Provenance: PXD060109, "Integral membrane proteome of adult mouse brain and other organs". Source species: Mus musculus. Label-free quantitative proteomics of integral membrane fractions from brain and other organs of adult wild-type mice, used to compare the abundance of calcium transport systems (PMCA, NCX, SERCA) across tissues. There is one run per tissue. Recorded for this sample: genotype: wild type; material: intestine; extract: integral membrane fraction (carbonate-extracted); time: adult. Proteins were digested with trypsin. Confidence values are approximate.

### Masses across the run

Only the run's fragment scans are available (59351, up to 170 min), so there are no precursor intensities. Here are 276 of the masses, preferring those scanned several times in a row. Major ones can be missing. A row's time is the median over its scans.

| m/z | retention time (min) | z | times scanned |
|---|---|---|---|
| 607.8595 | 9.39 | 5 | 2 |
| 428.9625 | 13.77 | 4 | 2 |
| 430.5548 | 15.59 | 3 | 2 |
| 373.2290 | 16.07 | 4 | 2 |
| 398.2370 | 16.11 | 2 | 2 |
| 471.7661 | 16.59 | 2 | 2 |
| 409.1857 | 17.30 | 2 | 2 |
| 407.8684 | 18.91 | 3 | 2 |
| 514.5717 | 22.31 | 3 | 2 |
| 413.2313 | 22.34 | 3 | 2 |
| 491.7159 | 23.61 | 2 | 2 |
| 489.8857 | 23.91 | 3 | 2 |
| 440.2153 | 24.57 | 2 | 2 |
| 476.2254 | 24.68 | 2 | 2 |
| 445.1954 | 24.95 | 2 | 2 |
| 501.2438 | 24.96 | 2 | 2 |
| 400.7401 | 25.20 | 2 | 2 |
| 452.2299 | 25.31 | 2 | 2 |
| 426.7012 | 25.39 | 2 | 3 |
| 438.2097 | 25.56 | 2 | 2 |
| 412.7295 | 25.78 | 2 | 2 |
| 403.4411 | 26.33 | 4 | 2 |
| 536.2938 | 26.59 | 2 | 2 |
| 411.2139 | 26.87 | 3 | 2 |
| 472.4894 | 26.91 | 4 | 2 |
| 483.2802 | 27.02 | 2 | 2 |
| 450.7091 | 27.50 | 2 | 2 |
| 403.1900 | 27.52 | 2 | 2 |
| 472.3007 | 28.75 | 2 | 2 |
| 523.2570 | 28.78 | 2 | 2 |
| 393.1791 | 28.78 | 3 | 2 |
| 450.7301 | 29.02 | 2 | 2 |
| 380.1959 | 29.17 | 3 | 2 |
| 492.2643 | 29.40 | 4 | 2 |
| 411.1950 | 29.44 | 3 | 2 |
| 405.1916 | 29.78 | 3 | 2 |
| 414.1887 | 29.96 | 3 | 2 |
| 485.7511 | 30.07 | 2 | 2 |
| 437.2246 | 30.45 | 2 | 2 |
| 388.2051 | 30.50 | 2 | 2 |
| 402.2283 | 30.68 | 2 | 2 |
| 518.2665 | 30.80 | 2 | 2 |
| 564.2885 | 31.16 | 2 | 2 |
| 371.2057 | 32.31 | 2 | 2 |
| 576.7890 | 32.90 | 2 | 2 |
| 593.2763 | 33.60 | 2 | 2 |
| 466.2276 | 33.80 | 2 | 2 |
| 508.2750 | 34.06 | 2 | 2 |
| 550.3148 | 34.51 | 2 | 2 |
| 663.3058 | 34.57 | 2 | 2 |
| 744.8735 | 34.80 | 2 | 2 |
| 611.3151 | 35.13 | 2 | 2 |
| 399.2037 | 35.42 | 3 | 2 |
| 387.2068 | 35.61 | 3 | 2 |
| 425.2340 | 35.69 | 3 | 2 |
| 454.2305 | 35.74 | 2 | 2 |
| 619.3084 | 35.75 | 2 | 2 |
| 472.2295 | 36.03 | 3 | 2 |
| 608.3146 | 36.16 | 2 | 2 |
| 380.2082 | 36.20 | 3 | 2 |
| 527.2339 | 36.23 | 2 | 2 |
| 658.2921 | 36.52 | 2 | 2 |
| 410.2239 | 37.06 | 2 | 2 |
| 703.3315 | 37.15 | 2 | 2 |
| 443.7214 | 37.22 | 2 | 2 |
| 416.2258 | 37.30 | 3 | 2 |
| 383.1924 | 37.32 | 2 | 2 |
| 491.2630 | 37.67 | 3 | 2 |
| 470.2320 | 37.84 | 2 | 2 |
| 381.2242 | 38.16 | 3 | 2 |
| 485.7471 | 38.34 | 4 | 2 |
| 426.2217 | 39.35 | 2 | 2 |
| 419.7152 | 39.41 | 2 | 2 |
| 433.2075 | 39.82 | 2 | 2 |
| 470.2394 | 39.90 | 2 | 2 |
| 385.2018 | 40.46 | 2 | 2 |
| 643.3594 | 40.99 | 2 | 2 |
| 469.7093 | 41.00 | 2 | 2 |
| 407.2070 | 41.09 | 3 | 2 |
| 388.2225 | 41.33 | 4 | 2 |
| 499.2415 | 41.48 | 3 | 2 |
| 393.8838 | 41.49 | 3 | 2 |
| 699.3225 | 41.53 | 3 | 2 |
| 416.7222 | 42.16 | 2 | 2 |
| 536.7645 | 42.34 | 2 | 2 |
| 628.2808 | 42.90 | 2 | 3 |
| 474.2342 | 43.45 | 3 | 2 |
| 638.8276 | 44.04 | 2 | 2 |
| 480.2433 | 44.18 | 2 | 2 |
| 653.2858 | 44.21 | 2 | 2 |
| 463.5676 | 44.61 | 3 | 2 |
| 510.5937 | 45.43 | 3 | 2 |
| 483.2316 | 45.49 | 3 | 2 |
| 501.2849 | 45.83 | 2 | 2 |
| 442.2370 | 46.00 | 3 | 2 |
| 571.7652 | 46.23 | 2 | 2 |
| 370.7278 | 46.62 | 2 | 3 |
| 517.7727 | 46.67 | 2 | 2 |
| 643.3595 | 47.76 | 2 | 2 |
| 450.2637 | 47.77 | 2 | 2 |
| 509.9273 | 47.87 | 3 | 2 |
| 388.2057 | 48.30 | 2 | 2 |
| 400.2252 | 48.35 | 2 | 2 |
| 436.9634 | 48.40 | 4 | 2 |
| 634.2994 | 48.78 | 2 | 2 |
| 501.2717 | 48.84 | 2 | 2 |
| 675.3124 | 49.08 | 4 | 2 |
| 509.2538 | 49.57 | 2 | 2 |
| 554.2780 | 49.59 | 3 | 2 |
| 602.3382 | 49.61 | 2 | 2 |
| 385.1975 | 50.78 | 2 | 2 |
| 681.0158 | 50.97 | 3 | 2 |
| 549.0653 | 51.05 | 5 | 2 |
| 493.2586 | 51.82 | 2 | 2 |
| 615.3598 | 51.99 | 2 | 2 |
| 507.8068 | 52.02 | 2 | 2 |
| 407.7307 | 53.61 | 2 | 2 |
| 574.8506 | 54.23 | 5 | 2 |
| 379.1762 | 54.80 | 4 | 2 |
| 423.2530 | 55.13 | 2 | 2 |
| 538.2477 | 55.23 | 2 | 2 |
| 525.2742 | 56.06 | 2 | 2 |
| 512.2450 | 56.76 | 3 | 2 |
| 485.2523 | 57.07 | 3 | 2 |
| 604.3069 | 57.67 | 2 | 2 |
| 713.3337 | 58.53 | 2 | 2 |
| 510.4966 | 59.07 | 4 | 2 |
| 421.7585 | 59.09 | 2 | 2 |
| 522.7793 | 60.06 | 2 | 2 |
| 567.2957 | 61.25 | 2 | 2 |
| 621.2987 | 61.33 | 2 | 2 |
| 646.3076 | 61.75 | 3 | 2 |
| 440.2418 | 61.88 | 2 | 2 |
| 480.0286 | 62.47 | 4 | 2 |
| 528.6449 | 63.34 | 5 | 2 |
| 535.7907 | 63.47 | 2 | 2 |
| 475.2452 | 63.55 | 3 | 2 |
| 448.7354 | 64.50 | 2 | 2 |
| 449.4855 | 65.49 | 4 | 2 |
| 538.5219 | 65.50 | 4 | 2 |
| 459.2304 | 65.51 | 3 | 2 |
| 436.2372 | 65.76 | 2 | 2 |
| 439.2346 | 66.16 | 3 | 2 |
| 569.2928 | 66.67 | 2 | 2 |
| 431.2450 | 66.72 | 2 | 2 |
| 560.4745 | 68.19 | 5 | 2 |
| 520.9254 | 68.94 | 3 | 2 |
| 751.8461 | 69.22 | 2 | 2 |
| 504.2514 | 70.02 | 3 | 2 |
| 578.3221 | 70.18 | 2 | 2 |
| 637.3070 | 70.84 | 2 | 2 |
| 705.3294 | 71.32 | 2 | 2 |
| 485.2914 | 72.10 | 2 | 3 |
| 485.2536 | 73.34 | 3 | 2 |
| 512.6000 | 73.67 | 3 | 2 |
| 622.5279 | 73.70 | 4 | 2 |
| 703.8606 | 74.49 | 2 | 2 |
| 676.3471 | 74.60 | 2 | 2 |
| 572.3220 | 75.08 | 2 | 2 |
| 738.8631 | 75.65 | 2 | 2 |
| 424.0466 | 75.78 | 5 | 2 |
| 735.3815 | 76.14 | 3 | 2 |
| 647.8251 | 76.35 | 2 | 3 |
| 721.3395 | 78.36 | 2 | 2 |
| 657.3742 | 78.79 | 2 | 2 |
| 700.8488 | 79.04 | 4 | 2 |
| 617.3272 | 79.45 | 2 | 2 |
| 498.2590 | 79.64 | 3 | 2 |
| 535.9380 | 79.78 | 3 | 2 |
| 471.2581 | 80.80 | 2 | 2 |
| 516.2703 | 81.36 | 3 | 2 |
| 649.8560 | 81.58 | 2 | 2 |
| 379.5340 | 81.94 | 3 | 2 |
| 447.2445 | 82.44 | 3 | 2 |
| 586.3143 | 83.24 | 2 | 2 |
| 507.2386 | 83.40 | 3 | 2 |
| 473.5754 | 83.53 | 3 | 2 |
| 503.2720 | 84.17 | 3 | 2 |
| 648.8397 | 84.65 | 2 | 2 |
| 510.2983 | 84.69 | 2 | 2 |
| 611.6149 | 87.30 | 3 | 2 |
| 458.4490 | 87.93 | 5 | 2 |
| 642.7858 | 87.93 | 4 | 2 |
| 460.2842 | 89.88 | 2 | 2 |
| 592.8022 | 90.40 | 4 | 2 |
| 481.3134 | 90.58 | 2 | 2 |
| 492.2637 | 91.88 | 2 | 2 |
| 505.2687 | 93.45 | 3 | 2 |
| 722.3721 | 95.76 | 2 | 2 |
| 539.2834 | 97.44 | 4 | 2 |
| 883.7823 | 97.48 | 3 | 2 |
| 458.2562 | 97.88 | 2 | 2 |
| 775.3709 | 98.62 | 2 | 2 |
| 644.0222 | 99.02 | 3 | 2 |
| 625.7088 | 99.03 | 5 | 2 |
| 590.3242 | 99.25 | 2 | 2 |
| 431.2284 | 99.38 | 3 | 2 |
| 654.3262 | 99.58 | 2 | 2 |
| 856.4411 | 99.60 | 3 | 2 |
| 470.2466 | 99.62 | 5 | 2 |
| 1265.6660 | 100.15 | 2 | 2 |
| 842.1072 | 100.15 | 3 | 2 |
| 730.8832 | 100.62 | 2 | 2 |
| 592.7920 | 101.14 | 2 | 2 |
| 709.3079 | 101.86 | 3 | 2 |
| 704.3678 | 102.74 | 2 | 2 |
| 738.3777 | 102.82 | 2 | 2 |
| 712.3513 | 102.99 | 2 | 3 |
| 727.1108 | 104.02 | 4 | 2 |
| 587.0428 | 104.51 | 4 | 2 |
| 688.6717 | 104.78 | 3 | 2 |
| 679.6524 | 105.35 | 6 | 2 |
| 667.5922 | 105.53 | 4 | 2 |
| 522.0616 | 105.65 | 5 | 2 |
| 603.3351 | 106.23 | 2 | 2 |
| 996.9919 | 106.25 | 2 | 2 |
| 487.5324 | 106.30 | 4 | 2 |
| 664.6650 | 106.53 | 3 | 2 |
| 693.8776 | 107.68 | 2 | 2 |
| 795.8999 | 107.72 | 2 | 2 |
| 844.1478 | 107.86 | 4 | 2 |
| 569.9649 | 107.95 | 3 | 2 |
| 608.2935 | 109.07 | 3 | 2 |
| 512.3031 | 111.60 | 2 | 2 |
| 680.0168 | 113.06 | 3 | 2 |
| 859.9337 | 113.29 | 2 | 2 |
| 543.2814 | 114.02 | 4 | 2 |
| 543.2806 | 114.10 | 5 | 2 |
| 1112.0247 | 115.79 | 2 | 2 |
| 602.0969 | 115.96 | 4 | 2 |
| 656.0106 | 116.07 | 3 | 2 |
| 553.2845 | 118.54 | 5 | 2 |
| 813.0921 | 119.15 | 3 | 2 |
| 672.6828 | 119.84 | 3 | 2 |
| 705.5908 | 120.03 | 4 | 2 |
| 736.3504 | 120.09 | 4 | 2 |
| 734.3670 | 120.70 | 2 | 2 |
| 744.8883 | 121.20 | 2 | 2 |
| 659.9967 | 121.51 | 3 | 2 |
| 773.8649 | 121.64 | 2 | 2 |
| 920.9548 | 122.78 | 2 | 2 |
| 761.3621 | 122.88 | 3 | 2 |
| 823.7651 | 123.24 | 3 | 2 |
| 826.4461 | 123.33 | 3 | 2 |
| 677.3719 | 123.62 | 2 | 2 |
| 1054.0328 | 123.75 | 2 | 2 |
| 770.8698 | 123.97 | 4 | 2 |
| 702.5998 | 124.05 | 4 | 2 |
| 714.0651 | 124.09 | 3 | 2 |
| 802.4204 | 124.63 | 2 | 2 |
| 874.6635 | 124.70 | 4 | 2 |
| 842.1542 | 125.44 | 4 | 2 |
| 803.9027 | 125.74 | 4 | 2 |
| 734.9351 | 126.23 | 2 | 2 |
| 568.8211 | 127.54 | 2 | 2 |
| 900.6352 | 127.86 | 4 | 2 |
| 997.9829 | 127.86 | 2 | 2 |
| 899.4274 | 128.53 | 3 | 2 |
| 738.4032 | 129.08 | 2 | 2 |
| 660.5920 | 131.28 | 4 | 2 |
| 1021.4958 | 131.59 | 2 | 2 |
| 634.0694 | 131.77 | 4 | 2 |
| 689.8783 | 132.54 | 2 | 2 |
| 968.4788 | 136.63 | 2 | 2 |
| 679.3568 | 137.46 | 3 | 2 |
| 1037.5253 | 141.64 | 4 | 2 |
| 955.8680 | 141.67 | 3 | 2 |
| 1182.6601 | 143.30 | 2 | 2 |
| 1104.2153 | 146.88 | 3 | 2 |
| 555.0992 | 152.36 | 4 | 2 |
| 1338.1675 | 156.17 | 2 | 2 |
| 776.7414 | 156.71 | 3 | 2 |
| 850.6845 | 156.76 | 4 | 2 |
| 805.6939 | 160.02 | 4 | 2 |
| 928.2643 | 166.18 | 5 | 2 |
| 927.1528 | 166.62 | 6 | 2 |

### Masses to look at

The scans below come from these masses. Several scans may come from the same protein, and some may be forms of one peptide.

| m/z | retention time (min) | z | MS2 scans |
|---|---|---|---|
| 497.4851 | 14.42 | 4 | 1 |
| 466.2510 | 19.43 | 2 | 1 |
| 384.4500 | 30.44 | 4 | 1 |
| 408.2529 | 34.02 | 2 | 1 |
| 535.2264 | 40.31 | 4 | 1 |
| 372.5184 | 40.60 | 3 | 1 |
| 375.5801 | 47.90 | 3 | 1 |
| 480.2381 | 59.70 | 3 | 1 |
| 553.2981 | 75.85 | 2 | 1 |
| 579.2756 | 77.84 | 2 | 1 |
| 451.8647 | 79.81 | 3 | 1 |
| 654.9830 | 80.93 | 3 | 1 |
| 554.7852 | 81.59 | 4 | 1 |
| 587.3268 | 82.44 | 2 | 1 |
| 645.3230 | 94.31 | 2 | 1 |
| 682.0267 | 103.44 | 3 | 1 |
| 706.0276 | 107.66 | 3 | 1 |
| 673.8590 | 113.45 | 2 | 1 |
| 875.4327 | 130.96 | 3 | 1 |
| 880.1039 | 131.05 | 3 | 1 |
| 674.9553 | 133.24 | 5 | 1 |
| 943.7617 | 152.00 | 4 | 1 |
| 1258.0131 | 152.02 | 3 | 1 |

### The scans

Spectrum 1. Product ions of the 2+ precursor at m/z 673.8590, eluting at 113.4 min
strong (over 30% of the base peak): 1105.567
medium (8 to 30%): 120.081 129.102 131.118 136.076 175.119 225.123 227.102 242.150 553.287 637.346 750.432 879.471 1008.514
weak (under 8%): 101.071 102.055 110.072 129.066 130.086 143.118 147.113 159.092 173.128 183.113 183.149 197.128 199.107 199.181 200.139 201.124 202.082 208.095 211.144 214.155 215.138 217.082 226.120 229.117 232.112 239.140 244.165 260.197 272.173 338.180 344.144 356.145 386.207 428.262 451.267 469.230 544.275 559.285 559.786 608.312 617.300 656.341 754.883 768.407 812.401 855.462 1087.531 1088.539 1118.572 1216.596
Best hit: IQPEELWLYR (0.99)
From: Phospholipid phosphatase 5 (Plpp5, Q3UMZ3)
Assignments: y1 (175.119), y2 (338.180), y3 (451.267), y4 (637.346), y5 (750.432), y6 (879.471), y7 (1008.514), y8 (1105.567), y8^2 (553.287), b2 (242.150), y8-NH3 (1088.539), y9-NH3 (1216.596), y9-H2O^2 (608.312), b2-NH3 (225.123), a2 (214.155), PE-CO internal (199.107), QP internal (226.120), PE internal (227.102), PEE internal (356.145), PEEL internal (469.230), Q immonium (101.071), E immonium (102.055), Y immonium (136.076), W immonium (159.092)

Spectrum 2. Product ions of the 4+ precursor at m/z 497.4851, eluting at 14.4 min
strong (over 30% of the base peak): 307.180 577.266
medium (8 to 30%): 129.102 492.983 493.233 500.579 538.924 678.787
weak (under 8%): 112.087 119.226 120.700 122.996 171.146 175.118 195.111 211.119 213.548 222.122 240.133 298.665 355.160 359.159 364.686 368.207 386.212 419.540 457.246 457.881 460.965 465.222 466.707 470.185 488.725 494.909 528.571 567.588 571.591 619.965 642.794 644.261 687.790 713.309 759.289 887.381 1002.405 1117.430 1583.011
Best hit: unassigned

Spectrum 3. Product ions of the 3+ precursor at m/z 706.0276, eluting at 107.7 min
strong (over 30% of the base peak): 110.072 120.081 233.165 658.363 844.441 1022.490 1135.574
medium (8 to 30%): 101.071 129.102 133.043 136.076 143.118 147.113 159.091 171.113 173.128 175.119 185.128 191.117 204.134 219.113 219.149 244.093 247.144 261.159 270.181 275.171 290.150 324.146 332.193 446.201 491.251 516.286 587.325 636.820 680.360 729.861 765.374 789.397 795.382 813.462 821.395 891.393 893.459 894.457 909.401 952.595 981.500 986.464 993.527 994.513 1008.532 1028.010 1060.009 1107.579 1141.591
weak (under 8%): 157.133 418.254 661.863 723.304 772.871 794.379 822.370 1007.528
Best hit: [Gln->pyro-Glu]-QPDRENVSLLHWAAINNR (0.99)
From: Palmitoyltransferase ZDHHC13 (Zdhhc13, Q9CWU2)
Assignments: y1 (175.119), y4 (516.286), y5 (587.325), y6 (658.363), y7 (844.441), y8 (981.500), y8^2 (491.251), b6 (723.304), b7 (822.370), b8 (909.401), b9 (1022.490), b10 (1135.574), b11^2 (636.820), b12^2 (729.861), b13^2 (765.374), y17-NH3^2 (994.513), b8-H2O (891.393), b8-H2O^2 (446.201), a7 (794.379), a10 (1107.579), AI-CO internal (157.133), AI internal (185.128), EN internal (244.093), HW internal (324.146), Q immonium (101.071), H immonium (110.072), W immonium (159.091)

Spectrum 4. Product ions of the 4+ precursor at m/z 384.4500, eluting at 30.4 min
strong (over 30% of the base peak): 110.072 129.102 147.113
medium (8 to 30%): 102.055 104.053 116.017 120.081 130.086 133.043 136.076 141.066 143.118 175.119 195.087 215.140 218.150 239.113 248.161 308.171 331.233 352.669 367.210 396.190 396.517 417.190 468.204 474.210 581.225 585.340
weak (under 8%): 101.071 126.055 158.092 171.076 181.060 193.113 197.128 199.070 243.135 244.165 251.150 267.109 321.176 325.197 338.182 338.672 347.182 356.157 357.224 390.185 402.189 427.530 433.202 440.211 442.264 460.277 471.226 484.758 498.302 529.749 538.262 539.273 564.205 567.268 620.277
Best hit: HGIC[Carbamidomethyl]VHENKELAK (0.99)
From: Palmitoyltransferase ZDHHC13 (Zdhhc13, Q9CWU2)
Assignments: y1 (147.113), y2 (218.150), y3 (331.233), y4 (460.277), y8^2 (484.758), b2 (195.087), b3 (308.171), b4 (468.204), b5 (567.268), b6^2 (352.669), b7^2 (417.190), b8^2 (474.210), b9^2 (538.262), b10^3 (402.189), y1-H2O (129.102), y1-NH3 (130.086), y4-H2O (442.264), b9-NH3^2 (529.749), a5 (539.273), EL-CO internal (215.140), HE-CO internal (239.113), EL internal (243.135), HE internal (267.109), E immonium (102.055), H immonium (110.072), C(cam) immonium (133.043)

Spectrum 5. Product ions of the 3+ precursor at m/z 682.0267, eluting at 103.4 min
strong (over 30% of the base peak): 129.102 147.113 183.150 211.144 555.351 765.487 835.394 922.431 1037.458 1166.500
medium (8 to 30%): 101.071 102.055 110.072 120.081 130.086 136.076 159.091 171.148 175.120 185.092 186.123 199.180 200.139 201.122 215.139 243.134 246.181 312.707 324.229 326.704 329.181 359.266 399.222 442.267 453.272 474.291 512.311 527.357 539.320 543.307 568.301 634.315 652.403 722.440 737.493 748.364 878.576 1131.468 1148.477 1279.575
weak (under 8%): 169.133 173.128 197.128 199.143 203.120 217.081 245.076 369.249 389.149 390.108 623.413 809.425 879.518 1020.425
Best hit: AKEILPLIEDSSNC[Carbamidomethyl]DIVK (0.99)
From: Palmitoyltransferase ZDHHC13 (Zdhhc13, Q9CWU2)
Assignments: y1 (147.113), y2 (246.181), y3 (359.266), y4 (474.291), y6 (748.364), y7 (835.394), y8 (922.431), y9 (1037.458), y10 (1166.500), y11 (1279.575), b2 (200.139), b3 (329.181), b4 (442.267), b5 (555.351), b6 (652.403), b6^2 (326.704), b7 (765.487), b8 (878.576), y1-H2O (129.102), y1-NH3 (130.086), y9-NH3 (1020.425), a5 (527.357), a7 (737.493), LP-CO internal (183.150), LP internal (211.144), EI-CO internal (215.139), ED-CO internal (217.081), EI internal (243.134), ED internal (245.076), ILP internal (324.229), C[Carbamidomethyl]DI internal (389.149), NC[Carbamidomethyl]D internal (390.108), EILP internal (453.272), PLIED internal (568.301), E immonium (102.055)

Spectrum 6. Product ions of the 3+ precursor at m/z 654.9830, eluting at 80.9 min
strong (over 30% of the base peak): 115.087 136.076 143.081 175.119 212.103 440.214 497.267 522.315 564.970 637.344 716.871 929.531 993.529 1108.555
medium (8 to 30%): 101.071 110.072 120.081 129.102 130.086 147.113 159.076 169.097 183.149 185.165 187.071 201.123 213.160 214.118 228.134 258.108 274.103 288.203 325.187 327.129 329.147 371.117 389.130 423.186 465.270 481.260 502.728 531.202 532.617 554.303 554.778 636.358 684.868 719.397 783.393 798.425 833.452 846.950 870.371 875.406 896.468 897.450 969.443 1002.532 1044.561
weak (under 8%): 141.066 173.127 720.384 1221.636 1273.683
Best hit: AAADSDPNLDPLM[Oxidation]NPHIR (0.99)
From: Zinc finger protein-like 1 (Zfpl1, Q9DB43)
Assignments: y1 (175.119), y2 (288.203), y4 (522.315), y5 (636.358), y6 (783.393), y7 (896.468), y8 (993.529), y8^2 (497.267), y9 (1108.555), y9^2 (554.778), y10 (1221.636), y12^2 (716.871), y15^2 (875.406), b2 (143.081), b3 (214.118), b4 (329.147), b6 (531.202), y6-CH4SO (719.397), y8-CH4SO (929.531), y8-CH4SO^2 (465.270), y9-CH4SO (1044.561), y12-CH4SO^2 (684.868), a2 (115.087), AD-CO internal (159.076), AD internal (187.071), PN internal (212.103), NL internal (228.134), AAD internal (258.108), ADS internal (274.103), PNL internal (325.187), DPN internal (327.129), ADSD internal (389.130), DPNL internal (440.214), H immonium (110.072)

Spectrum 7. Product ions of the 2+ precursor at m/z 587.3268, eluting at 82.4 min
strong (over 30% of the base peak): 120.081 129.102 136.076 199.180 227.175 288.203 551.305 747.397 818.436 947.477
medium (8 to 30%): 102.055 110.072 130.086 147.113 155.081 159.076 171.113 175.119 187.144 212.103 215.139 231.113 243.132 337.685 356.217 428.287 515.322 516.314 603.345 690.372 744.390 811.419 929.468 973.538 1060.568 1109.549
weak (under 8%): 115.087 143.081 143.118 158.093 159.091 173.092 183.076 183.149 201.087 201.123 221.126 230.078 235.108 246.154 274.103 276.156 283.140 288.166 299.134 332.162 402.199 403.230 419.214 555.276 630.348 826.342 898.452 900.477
Best hit: LLEAGSSLDIR (0.99)
From: Palmitoyltransferase ZDHHC13 (Zdhhc13, Q9CWU2)
Assignments: y1 (175.119), y2 (288.203), y3 (403.230), y4 (516.314), y5 (603.345), y6 (690.372), y7 (747.397), y8 (818.436), y9 (947.477), y10 (1060.568), b2 (227.175), b3 (356.217), y1-NH3 (158.093), y9-H2O (929.468), a2 (199.180), EA-CO internal (173.092), EA-H2O internal (183.076), EA internal (201.087), SL internal (201.123), LE-CO internal (215.139), LE internal (243.132), E immonium (102.055)
Probable co-eluting peptide: FTTPGFPNSPYPAHAR (3+), giving y2 (246.154), y5 (551.305), y7 (811.419), y8 (898.452), y10 (1109.549)

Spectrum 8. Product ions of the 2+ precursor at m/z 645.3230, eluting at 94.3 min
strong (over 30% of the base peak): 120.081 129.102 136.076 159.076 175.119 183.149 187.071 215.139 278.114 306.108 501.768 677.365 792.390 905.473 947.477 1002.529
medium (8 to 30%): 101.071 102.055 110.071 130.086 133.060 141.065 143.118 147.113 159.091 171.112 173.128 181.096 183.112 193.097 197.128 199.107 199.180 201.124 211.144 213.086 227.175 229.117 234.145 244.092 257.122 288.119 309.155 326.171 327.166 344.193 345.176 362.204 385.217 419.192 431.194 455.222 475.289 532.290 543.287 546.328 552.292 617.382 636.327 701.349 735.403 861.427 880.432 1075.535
Best hit: GETPLDMALQSK (0.99)
From: Palmitoyltransferase ZDHHC13 (Zdhhc13, Q9CWU2)
Assignments: y1 (147.113), y2 (234.145), y3 (362.204), y4 (475.289), y5 (546.328), y6 (677.365), y7 (792.390), y8 (905.473), y9 (1002.529), y9^2 (501.768), y10^2 (552.292), b2 (187.071), b3 (288.119), y1-H2O (129.102), y1-NH3 (130.086), y3-H2O (344.193), y3-NH3 (345.176), y10-H2O^2 (543.287), a2 (159.076), PLD internal (326.171), LDMA internal (431.194), Q immonium (101.071), E immonium (102.055)

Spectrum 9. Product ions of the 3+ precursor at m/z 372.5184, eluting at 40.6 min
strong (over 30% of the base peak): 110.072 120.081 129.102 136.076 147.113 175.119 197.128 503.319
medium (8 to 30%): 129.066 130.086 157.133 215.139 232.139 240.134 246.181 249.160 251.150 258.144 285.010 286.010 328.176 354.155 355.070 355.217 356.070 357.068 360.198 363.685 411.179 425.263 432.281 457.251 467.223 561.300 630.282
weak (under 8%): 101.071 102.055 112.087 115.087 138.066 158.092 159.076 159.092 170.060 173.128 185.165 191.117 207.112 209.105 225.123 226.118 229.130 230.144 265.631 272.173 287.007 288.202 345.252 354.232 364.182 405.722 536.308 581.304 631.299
Best hit: LHC[Carbamidomethyl]FTPQGR (0.99)
From: Phospholipid phosphatase 5 (Plpp5, Q3UMZ3)
Assignments: y1 (175.119), y2 (232.139), y3 (360.198), y4 (457.251), y4^2 (229.130), b2 (251.150), b3 (411.179), y1-NH3 (158.092), Q immonium (101.071), H immonium (110.072), R-NH3 immonium (112.087), F immonium (120.081)

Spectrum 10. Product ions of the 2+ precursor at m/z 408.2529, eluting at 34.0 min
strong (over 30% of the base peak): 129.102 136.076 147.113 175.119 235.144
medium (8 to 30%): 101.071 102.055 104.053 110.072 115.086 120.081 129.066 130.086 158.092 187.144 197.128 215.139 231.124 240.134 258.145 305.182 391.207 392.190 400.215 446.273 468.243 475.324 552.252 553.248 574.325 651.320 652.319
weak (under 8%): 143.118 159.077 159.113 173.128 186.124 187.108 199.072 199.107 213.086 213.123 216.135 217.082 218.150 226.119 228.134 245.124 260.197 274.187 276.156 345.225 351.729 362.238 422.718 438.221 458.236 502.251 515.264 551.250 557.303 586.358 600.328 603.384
Best hit: [Acetyl]-AVQISKK (0.85)
From: Small ribosomal subunit protein uS3 (Rps3, P62908)
Assignments: y1 (147.113), y3 (362.238), y4 (475.324), y5 (603.384), y6^2 (351.729), b2 (213.123), y1-H2O (129.102), y1-NH3 (130.086), y5-NH3 (586.358), Q immonium (101.071)

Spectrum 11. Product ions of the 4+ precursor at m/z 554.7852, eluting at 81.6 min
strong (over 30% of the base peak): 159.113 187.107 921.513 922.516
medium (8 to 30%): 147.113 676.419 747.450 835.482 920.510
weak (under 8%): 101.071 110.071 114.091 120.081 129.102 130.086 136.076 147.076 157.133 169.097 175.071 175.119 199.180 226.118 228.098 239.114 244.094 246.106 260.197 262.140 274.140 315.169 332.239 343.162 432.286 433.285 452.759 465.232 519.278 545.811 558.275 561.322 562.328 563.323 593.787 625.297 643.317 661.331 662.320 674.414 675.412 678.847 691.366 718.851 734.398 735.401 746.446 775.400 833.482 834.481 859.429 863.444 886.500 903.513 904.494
Best hit: THQNTPLHWAVAAGNVSAVDK (0.90)
From: Palmitoyltransferase ZDHHC13 (Zdhhc13, Q9CWU2)
Assignments: y1 (147.113), y2 (262.140), y5 (519.278), b2 (239.114), b8^2 (465.232), b9^2 (558.275), b10^2 (593.787), b11^2 (643.317), b12^2 (678.847), y1-H2O (129.102), y1-NH3 (130.086), Q immonium (101.071), H immonium (110.071)

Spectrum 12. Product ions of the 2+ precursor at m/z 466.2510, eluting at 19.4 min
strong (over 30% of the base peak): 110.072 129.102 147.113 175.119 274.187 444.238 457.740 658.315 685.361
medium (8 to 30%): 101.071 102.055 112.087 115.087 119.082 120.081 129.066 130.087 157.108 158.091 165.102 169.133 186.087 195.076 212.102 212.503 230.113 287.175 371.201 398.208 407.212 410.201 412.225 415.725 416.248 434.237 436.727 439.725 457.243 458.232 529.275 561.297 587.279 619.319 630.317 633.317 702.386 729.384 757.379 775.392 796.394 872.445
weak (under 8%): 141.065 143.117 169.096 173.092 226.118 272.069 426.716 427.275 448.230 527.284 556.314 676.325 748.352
Best hit: RVDSAEVR (0.99)
From: Ubiquitin-protein ligase E3B (Ube3b, Q9ES34)
Assignments: y1 (175.119), y2 (274.187), y5 (561.297), y6 (676.325), y7 (775.392), b3 (371.201), b4 (458.232), b5 (529.275), b6 (658.315), b7 (757.379), y1-H2O (157.108), y1-NH3 (158.091), a6 (630.317), a7 (729.384), parent-H2O^2 (457.243), parent-NH3^2 (457.740), E immonium (102.055), R-NH3 immonium (112.087)

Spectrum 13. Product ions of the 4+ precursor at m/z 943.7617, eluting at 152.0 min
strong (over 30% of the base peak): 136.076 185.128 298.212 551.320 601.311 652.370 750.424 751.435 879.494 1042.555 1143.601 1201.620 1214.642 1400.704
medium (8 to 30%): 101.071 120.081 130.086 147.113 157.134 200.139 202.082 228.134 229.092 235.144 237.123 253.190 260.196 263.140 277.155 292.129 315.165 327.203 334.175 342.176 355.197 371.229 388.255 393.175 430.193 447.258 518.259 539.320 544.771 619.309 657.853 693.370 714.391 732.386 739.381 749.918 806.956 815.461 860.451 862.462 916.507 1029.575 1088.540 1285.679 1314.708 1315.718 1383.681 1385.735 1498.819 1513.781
Best hit: LAIPSGIYTLQNNLLYVALSNLDAATYQVTYQLK (0.99)
From: UDP-N-acetylglucosamine transporter (Slc35a3, Q8R1T4)
Assignments: y1 (147.113), y2 (260.196), y3 (388.255), y4 (551.320), y5 (652.370), y6 (751.435), y7 (879.494), y8 (1042.555), y9 (1143.601), y10 (1214.642), y11 (1285.679), y12 (1400.704), y13 (1513.781), b2 (185.128), b3 (298.212), b6 (539.320), b8 (815.461), b9 (916.507), b13 (1385.735), b14 (1498.819), y1-NH3 (130.086), y3-NH3 (371.229), y7-NH3 (862.462), y12-NH3 (1383.681), a2 (157.134), NL-CO internal (200.139), SN internal (202.082), NL internal (228.134), NN internal (229.092), YV-CO internal (235.144), YV internal (263.140), IY internal (277.155), YQ internal (292.129), LSN internal (315.165), GIY internal (334.175), NNL internal (342.176), IPSG internal (355.197), TYQ internal (393.175), SNLD internal (430.193), LYVA internal (447.258), PSGIY internal (518.259), PSGIYT internal (619.309), Q immonium (101.071), Y immonium (136.076)

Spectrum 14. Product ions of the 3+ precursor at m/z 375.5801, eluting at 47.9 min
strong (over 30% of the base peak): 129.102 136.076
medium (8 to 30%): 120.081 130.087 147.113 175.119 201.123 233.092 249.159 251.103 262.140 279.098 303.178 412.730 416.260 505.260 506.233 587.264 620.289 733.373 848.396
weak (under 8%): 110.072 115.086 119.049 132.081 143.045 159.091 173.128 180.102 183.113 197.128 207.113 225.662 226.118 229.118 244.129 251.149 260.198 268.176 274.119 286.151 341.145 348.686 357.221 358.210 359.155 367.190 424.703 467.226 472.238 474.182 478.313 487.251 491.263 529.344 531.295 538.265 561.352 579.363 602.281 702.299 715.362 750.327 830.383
Best hit: KRPLTLLQR (0.90)
From: Zinc finger protein-like 1 (Zfpl1, Q9DB43)
Assignments: y1 (175.119), y2 (303.178), y3 (416.260), y4 (529.344), y2-NH3 (286.151), b2-NH3 (268.176), b4-NH3 (478.313), b5-NH3 (579.363)
Probable co-eluting peptide: LYDLDKDDK (3+), giving y1 (147.113), y2 (262.140), y4 (505.260), b5 (620.289), y6 (733.373), y7 (848.396)

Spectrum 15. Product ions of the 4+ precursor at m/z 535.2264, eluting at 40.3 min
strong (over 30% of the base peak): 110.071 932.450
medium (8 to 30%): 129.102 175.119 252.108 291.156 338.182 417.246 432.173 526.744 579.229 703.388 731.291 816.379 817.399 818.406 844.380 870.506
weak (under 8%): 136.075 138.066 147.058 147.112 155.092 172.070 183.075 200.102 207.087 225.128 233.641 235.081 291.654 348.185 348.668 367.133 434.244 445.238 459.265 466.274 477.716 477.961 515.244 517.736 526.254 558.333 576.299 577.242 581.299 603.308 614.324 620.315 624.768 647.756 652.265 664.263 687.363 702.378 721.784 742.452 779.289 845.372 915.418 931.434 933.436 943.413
Best hit: DDDRTAGIHGDC[Propionamide]DDDKYR (0.90)
From: Zinc finger protein-like 1 (Zfpl1, Q9DB43)
Assignments: y1 (175.119), y2 (338.182), y3 (466.274), y3^2 (233.641), y4 (581.299), y4^2 (291.156), y5^2 (348.668), y9^2 (579.229), y10^2 (647.756), y10^3 (432.173), b7 (731.291), b8 (844.380), b11^2 (577.242), b12^2 (664.263), b13^2 (721.784), b14^2 (779.289), y3-NH3^2 (225.128), a8 (816.379), H immonium (110.071), Y immonium (136.075)

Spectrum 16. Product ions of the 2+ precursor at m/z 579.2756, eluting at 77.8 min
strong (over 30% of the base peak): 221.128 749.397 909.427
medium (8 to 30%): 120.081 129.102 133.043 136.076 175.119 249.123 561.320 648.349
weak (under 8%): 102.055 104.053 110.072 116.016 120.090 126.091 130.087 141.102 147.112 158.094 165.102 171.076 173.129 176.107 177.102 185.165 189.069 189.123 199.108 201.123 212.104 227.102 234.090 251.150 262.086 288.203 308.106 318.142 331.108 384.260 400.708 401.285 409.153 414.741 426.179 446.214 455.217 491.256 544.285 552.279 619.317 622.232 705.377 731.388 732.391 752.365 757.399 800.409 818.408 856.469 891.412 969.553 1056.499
Best hit: TFC[Carbamidomethyl]TSC[Carbamidomethyl]LIR (0.99)
From: Palmitoyltransferase ZDHHC13 (Zdhhc13, Q9CWU2)
Assignments: y1 (175.119), y2 (288.203), y3 (401.285), y4 (561.320), y5 (648.349), y6 (749.397), y7 (909.427), y7^2 (455.217), y8 (1056.499), b2 (249.123), b3 (409.153), y1-NH3 (158.094), y3-NH3 (384.260), y6-H2O (731.388), y7-H2O (891.412), y7-H2O^2 (446.214), a2 (221.128), C[Carbamidomethyl]T-CO internal (234.090), C[Carbamidomethyl]T internal (262.086), FC[Carbamidomethyl] internal (308.106), F immonium (120.081), C(cam) immonium (133.043)

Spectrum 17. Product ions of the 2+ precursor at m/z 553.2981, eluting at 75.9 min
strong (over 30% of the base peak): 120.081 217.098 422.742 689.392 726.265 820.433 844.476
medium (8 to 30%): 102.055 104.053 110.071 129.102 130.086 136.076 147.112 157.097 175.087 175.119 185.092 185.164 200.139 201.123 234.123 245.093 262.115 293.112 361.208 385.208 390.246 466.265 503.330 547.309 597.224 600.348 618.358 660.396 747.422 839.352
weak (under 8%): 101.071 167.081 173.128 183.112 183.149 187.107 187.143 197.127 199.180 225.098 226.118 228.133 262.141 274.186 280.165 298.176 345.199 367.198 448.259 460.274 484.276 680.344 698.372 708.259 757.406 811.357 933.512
Best hit: FNPSLSVVDK (0.99)
From: Palmitoyltransferase ZDHHC13 (Zdhhc13, Q9CWU2)
Assignments: y1 (147.112), y2 (262.141), y3 (361.208), y4 (460.274), y5 (547.309), y6 (660.396), y7 (747.422), y8 (844.476), y8^2 (422.742), b2 (262.115), y1-H2O (129.102), y1-NH3 (130.086), b2-NH3 (245.093), a2 (234.123), PSL-H2O internal (280.165), PSL internal (298.176), PSLS internal (385.208), PSLSV internal (484.276), F immonium (120.081)
Probable co-eluting peptide: HSEQDELMADISKR (3+), giving y1 (175.119), b2 (225.098), y3 (390.246), y4 (503.330), b5 (597.224), y5 (618.358), y6 (689.392), b6 (726.265), y7 (820.433), b7 (839.352), y8 (933.512)

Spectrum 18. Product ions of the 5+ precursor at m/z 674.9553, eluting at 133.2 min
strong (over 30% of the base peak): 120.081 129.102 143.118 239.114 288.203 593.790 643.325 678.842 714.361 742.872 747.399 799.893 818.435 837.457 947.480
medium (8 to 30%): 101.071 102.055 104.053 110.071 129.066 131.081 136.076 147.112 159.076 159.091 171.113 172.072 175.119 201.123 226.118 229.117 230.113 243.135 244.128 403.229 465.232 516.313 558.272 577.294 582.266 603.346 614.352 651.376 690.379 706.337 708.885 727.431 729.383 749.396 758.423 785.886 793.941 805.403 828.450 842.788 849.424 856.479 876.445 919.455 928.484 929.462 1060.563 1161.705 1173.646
Compared with scan 11, this peptide measures about 1154.63 Da heavier. Shared peaks include that scan's b2, b8^2, b9^2, b10^2, b11^2 and b12^2.
Best hit: THQNTPLHWAVAAGNVSAVDKLLEAGSSLDIR (0.99)
From: Palmitoyltransferase ZDHHC13 (Zdhhc13, Q9CWU2)
Assignments: y1 (175.119), y2 (288.203), y3 (403.229), y4 (516.313), y5 (603.346), y6 (690.379), y7 (747.399), y8 (818.435), y9 (947.480), y10 (1060.563), y11 (1173.646), y12^2 (651.376), y13^2 (708.885), y14^2 (758.423), y15^2 (793.941), y16^2 (837.457), b2 (239.114), b5 (582.266), b8 (929.462), b8^2 (465.232), b9^2 (558.272), b10^2 (593.790), b11^2 (643.325), b12^2 (678.842), b13^2 (714.361), b14^2 (742.872), b15^2 (799.893), b16^2 (849.424), y7-H2O (729.383), y16-H2O^2 (828.450), b18-H2O^2 (919.455), AG internal (129.066), SA-CO internal (131.081), AV-CO internal (143.118), SA internal (159.076), AV internal (171.113), GN internal (172.072), SL internal (201.123), LD internal (229.117), LE internal (243.135), DK internal (244.128), Q immonium (101.071), E immonium (102.055), H immonium (110.071), W immonium (159.091)

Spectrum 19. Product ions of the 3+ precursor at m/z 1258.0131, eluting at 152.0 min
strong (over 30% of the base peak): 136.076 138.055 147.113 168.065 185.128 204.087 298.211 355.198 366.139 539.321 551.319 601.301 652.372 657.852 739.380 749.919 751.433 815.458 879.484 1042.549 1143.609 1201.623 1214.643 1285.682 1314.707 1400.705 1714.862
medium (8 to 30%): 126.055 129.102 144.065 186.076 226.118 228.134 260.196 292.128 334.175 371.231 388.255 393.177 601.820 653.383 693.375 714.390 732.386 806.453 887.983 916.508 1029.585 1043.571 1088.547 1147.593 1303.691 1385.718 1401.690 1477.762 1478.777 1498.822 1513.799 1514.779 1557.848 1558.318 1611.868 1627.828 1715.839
The same neutral mass as scan 13, at another charge and at about the same time. Shared peaks include that scan's y6, y7, y8, y9, y10, y11, y12 and y13.
Best hit: LAIPSGIYTLQNNLLYVALSNLDAATYQVTYQLK (0.99)
From: UDP-N-acetylglucosamine transporter (Slc35a3, Q8R1T4)
Assignments: y1 (147.113), y2 (260.196), y3 (388.255), y4 (551.319), y5 (652.372), y6 (751.433), y7 (879.484), y8 (1042.549), y9 (1143.609), y10 (1214.643), y11 (1285.682), y12 (1400.705), y13 (1513.799), y14 (1627.828), y15 (1714.862), b2 (185.128), b3 (298.211), b6 (539.321), b8 (815.458), b9 (916.508), b10 (1029.585), b13 (1385.718), b14 (1498.822), y1-H2O (129.102), y3-NH3 (371.231), NL internal (228.134), YQ internal (292.128), GIY internal (334.175), IPSG internal (355.198), TYQ internal (393.177), Y immonium (136.076)

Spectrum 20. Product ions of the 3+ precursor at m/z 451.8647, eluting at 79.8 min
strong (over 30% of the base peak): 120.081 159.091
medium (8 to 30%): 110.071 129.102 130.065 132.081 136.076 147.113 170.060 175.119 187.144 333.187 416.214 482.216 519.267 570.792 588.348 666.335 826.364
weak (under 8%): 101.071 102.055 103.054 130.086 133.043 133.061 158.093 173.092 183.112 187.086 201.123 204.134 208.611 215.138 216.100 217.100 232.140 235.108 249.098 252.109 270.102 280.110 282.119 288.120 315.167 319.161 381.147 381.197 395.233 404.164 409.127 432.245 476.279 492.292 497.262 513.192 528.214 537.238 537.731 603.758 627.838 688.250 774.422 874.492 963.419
Best hit: FDQHC[Carbamidomethyl]FWTGR (0.99)
From: Palmitoyltransferase ZDHHC13 (Zdhhc13, Q9CWU2)
Assignments: y1 (175.119), y2 (232.140), y3 (333.187), y4 (519.267), y5 (666.335), y6 (826.364), y7 (963.419), y7^2 (482.216), y9^2 (603.758), b4 (528.214), b5 (688.250), y1-NH3 (158.093), y8-H2O^2 (537.238), y8-NH3^2 (537.731), a2 (235.108), Q immonium (101.071), H immonium (110.071), F immonium (120.081), C(cam) immonium (133.043), W immonium (159.091)

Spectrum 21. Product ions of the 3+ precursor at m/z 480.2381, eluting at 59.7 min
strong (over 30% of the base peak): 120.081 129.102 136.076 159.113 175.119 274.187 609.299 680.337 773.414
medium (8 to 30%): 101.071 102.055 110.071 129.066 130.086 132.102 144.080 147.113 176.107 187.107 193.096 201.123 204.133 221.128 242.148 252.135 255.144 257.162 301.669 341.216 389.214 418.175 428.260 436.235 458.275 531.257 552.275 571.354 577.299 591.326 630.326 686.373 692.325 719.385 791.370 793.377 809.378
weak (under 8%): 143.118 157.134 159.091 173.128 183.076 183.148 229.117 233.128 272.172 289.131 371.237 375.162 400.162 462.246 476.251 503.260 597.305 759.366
Best hit: C[Carbamidomethyl]KELVEAGYDVR (0.99)
From: Palmitoyltransferase ZDHHC13 (Zdhhc13, Q9CWU2)
Assignments: y1 (175.119), y2 (274.187), y3 (389.214), y4 (552.275), y5 (609.299), y6 (680.337), y7 (809.378), b2 (289.131), b3 (418.175), b4 (531.257), b5 (630.326), b6 (759.366), y2-NH3 (257.162), y7-H2O (791.370), b3-H2O (400.162), a4 (503.260), E immonium (102.055), Y immonium (136.076)

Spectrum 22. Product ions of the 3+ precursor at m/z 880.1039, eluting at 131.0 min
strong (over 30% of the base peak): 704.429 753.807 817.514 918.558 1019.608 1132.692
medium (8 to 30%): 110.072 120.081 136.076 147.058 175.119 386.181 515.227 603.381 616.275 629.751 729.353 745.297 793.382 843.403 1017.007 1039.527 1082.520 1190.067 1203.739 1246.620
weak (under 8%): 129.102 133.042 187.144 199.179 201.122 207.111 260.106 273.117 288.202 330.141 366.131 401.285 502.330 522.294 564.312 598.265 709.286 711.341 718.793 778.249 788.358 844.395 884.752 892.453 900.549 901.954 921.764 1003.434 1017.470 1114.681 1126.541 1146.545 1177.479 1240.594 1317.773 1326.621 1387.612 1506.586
Best hit: TFHETLNC[Carbamidomethyl]C[Propionamide]GSNALTTLTTTILR (0.90)
From: CD81 antigen (Cd81, P35762)
Assignments: y1 (175.119), y2 (288.202), y3 (401.285), y4 (502.330), y5 (603.381), y6 (704.429), y7 (817.514), y8 (918.558), y9 (1019.608), y10 (1132.692), y11 (1203.739), y12 (1317.773), b3 (386.181), b4 (515.227), b5 (616.275), b6 (729.353), b7 (843.403), b8 (1003.434), b9 (1177.479), b13 (1506.586), b13^2 (753.807), y8-H2O (900.549), y10-H2O (1114.681), b5-H2O (598.265), b6-H2O (711.341), b12-H2O^2 (709.286), b13-NH3^2 (745.297), SNA internal (273.117), GSNA internal (330.141), H immonium (110.072), F immonium (120.081), C(cam) immonium (133.042)

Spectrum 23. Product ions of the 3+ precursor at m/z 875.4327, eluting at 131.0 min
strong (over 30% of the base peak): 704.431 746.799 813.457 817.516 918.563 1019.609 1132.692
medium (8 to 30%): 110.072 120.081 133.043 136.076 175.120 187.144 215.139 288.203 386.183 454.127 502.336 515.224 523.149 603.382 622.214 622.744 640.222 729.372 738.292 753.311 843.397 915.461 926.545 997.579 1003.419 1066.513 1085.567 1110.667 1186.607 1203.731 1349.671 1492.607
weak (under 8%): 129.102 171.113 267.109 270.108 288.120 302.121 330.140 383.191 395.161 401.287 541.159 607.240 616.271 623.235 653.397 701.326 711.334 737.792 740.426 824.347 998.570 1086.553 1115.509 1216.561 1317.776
Against scan 22, this peptide measures about 14.01 Da lighter. Recurring here: that scan's y5, y6, y7, y8, y9, y10, y11 and y12. Shifted by that mass, divided by the ion's charge: scan 22's b13^2 to 746.799.
Best hit: TFHETLNC[Carbamidomethyl]C[Carbamidomethyl]GSNALTTLTTTILR (0.99)
From: CD81 antigen (Cd81, P35762)
Assignments: y1 (175.120), y2 (288.203), y3 (401.287), y4 (502.336), y5 (603.382), y6 (704.431), y7 (817.516), y8 (918.563), y9 (1019.609), y10 (1132.692), y11 (1203.731), y12 (1317.776), b3 (386.183), b4 (515.224), b5 (616.271), b7 (843.397), b13 (1492.607), b13^2 (746.799), b13-H2O^2 (737.792), b13-NH3^2 (738.292), TL-CO internal (187.144), TL internal (215.139), HE internal (267.109), GSNA internal (330.140), H immonium (110.072), F immonium (120.081), C(cam) immonium (133.043)

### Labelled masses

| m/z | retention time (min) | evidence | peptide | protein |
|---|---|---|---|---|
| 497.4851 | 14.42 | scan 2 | unknown | - |
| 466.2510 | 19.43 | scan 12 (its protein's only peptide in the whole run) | RVDSAEVR | Ube3b (rests on one peptide) |
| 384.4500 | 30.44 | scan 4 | HGIC[Carbamidomethyl]VHENKELAK | Zdhhc13 |
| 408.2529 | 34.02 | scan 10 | [Acetyl]-AVQISKK | Rps3 |
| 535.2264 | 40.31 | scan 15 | DDDRTAGIHGDC[Propionamide]DDDKYR | Zfpl1 |
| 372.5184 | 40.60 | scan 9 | LHC[Carbamidomethyl]FTPQGR | Plpp5 |
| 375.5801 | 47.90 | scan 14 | KRPLTLLQR | Zfpl1 |
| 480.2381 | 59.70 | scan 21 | C[Carbamidomethyl]KELVEAGYDVR | Zdhhc13 |
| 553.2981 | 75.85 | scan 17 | FNPSLSVVDK | Zdhhc13 |
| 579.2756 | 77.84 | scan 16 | TFC[Carbamidomethyl]TSC[Carbamidomethyl]LIR | Zdhhc13 |
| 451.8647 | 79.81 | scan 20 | FDQHC[Carbamidomethyl]FWTGR | Zdhhc13 |
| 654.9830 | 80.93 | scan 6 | AAADSDPNLDPLM[Oxidation]NPHIR | Zfpl1 |
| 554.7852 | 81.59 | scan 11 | THQNTPLHWAVAAGNVSAVDK | Zdhhc13 |
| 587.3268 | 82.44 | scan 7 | LLEAGSSLDIR | Zdhhc13 |
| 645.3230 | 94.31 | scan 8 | GETPLDMALQSK | Zdhhc13 |
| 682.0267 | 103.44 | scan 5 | AKEILPLIEDSSNC[Carbamidomethyl]DIVK | Zdhhc13 |
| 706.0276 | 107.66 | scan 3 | [Gln->pyro-Glu]-QPDRENVSLLHWAAINNR | Zdhhc13 |
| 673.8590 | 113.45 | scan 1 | IQPEELWLYR | Plpp5 |
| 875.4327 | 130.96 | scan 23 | TFHETLNC[Carbamidomethyl]C[Carbamidomethyl]GSNALTTLTTTILR | Cd81 |
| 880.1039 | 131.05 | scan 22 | TFHETLNC[Carbamidomethyl]C[Propionamide]GSNALTTLTTTILR | Cd81 |
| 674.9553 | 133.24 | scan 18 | THQNTPLHWAVAAGNVSAVDKLLEAGSSLDIR | Zdhhc13 |
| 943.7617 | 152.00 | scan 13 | LAIPSGIYTLQNNLLYVALSNLDAATYQVTYQLK | Slc35a3 |
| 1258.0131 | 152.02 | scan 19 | LAIPSGIYTLQNNLLYVALSNLDAATYQVTYQLK | Slc35a3 |

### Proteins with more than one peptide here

- Scans 1 and 9: 2 peptides of Phospholipid phosphatase 5 (Plpp5, Q3UMZ3). These scans cover residues 33-42 and 167-175 of its 260 residues.
- Scans 3, 4, 5, 7, 8, 11, 16, 17, 18, 20 and 21: 11 peptides of Palmitoyltransferase ZDHHC13 (Zdhhc13, Q9CWU2). These scans cover residues 25-55, 65-94, 205-246, 250-261, 426-434 and 452-461 of its 622 residues.
- Scans 6, 14 and 15: 3 peptides of Zinc finger protein-like 1 (Zfpl1, Q9DB43). These scans cover residues 219-236, 256-264 and 289-306 of its 310 residues.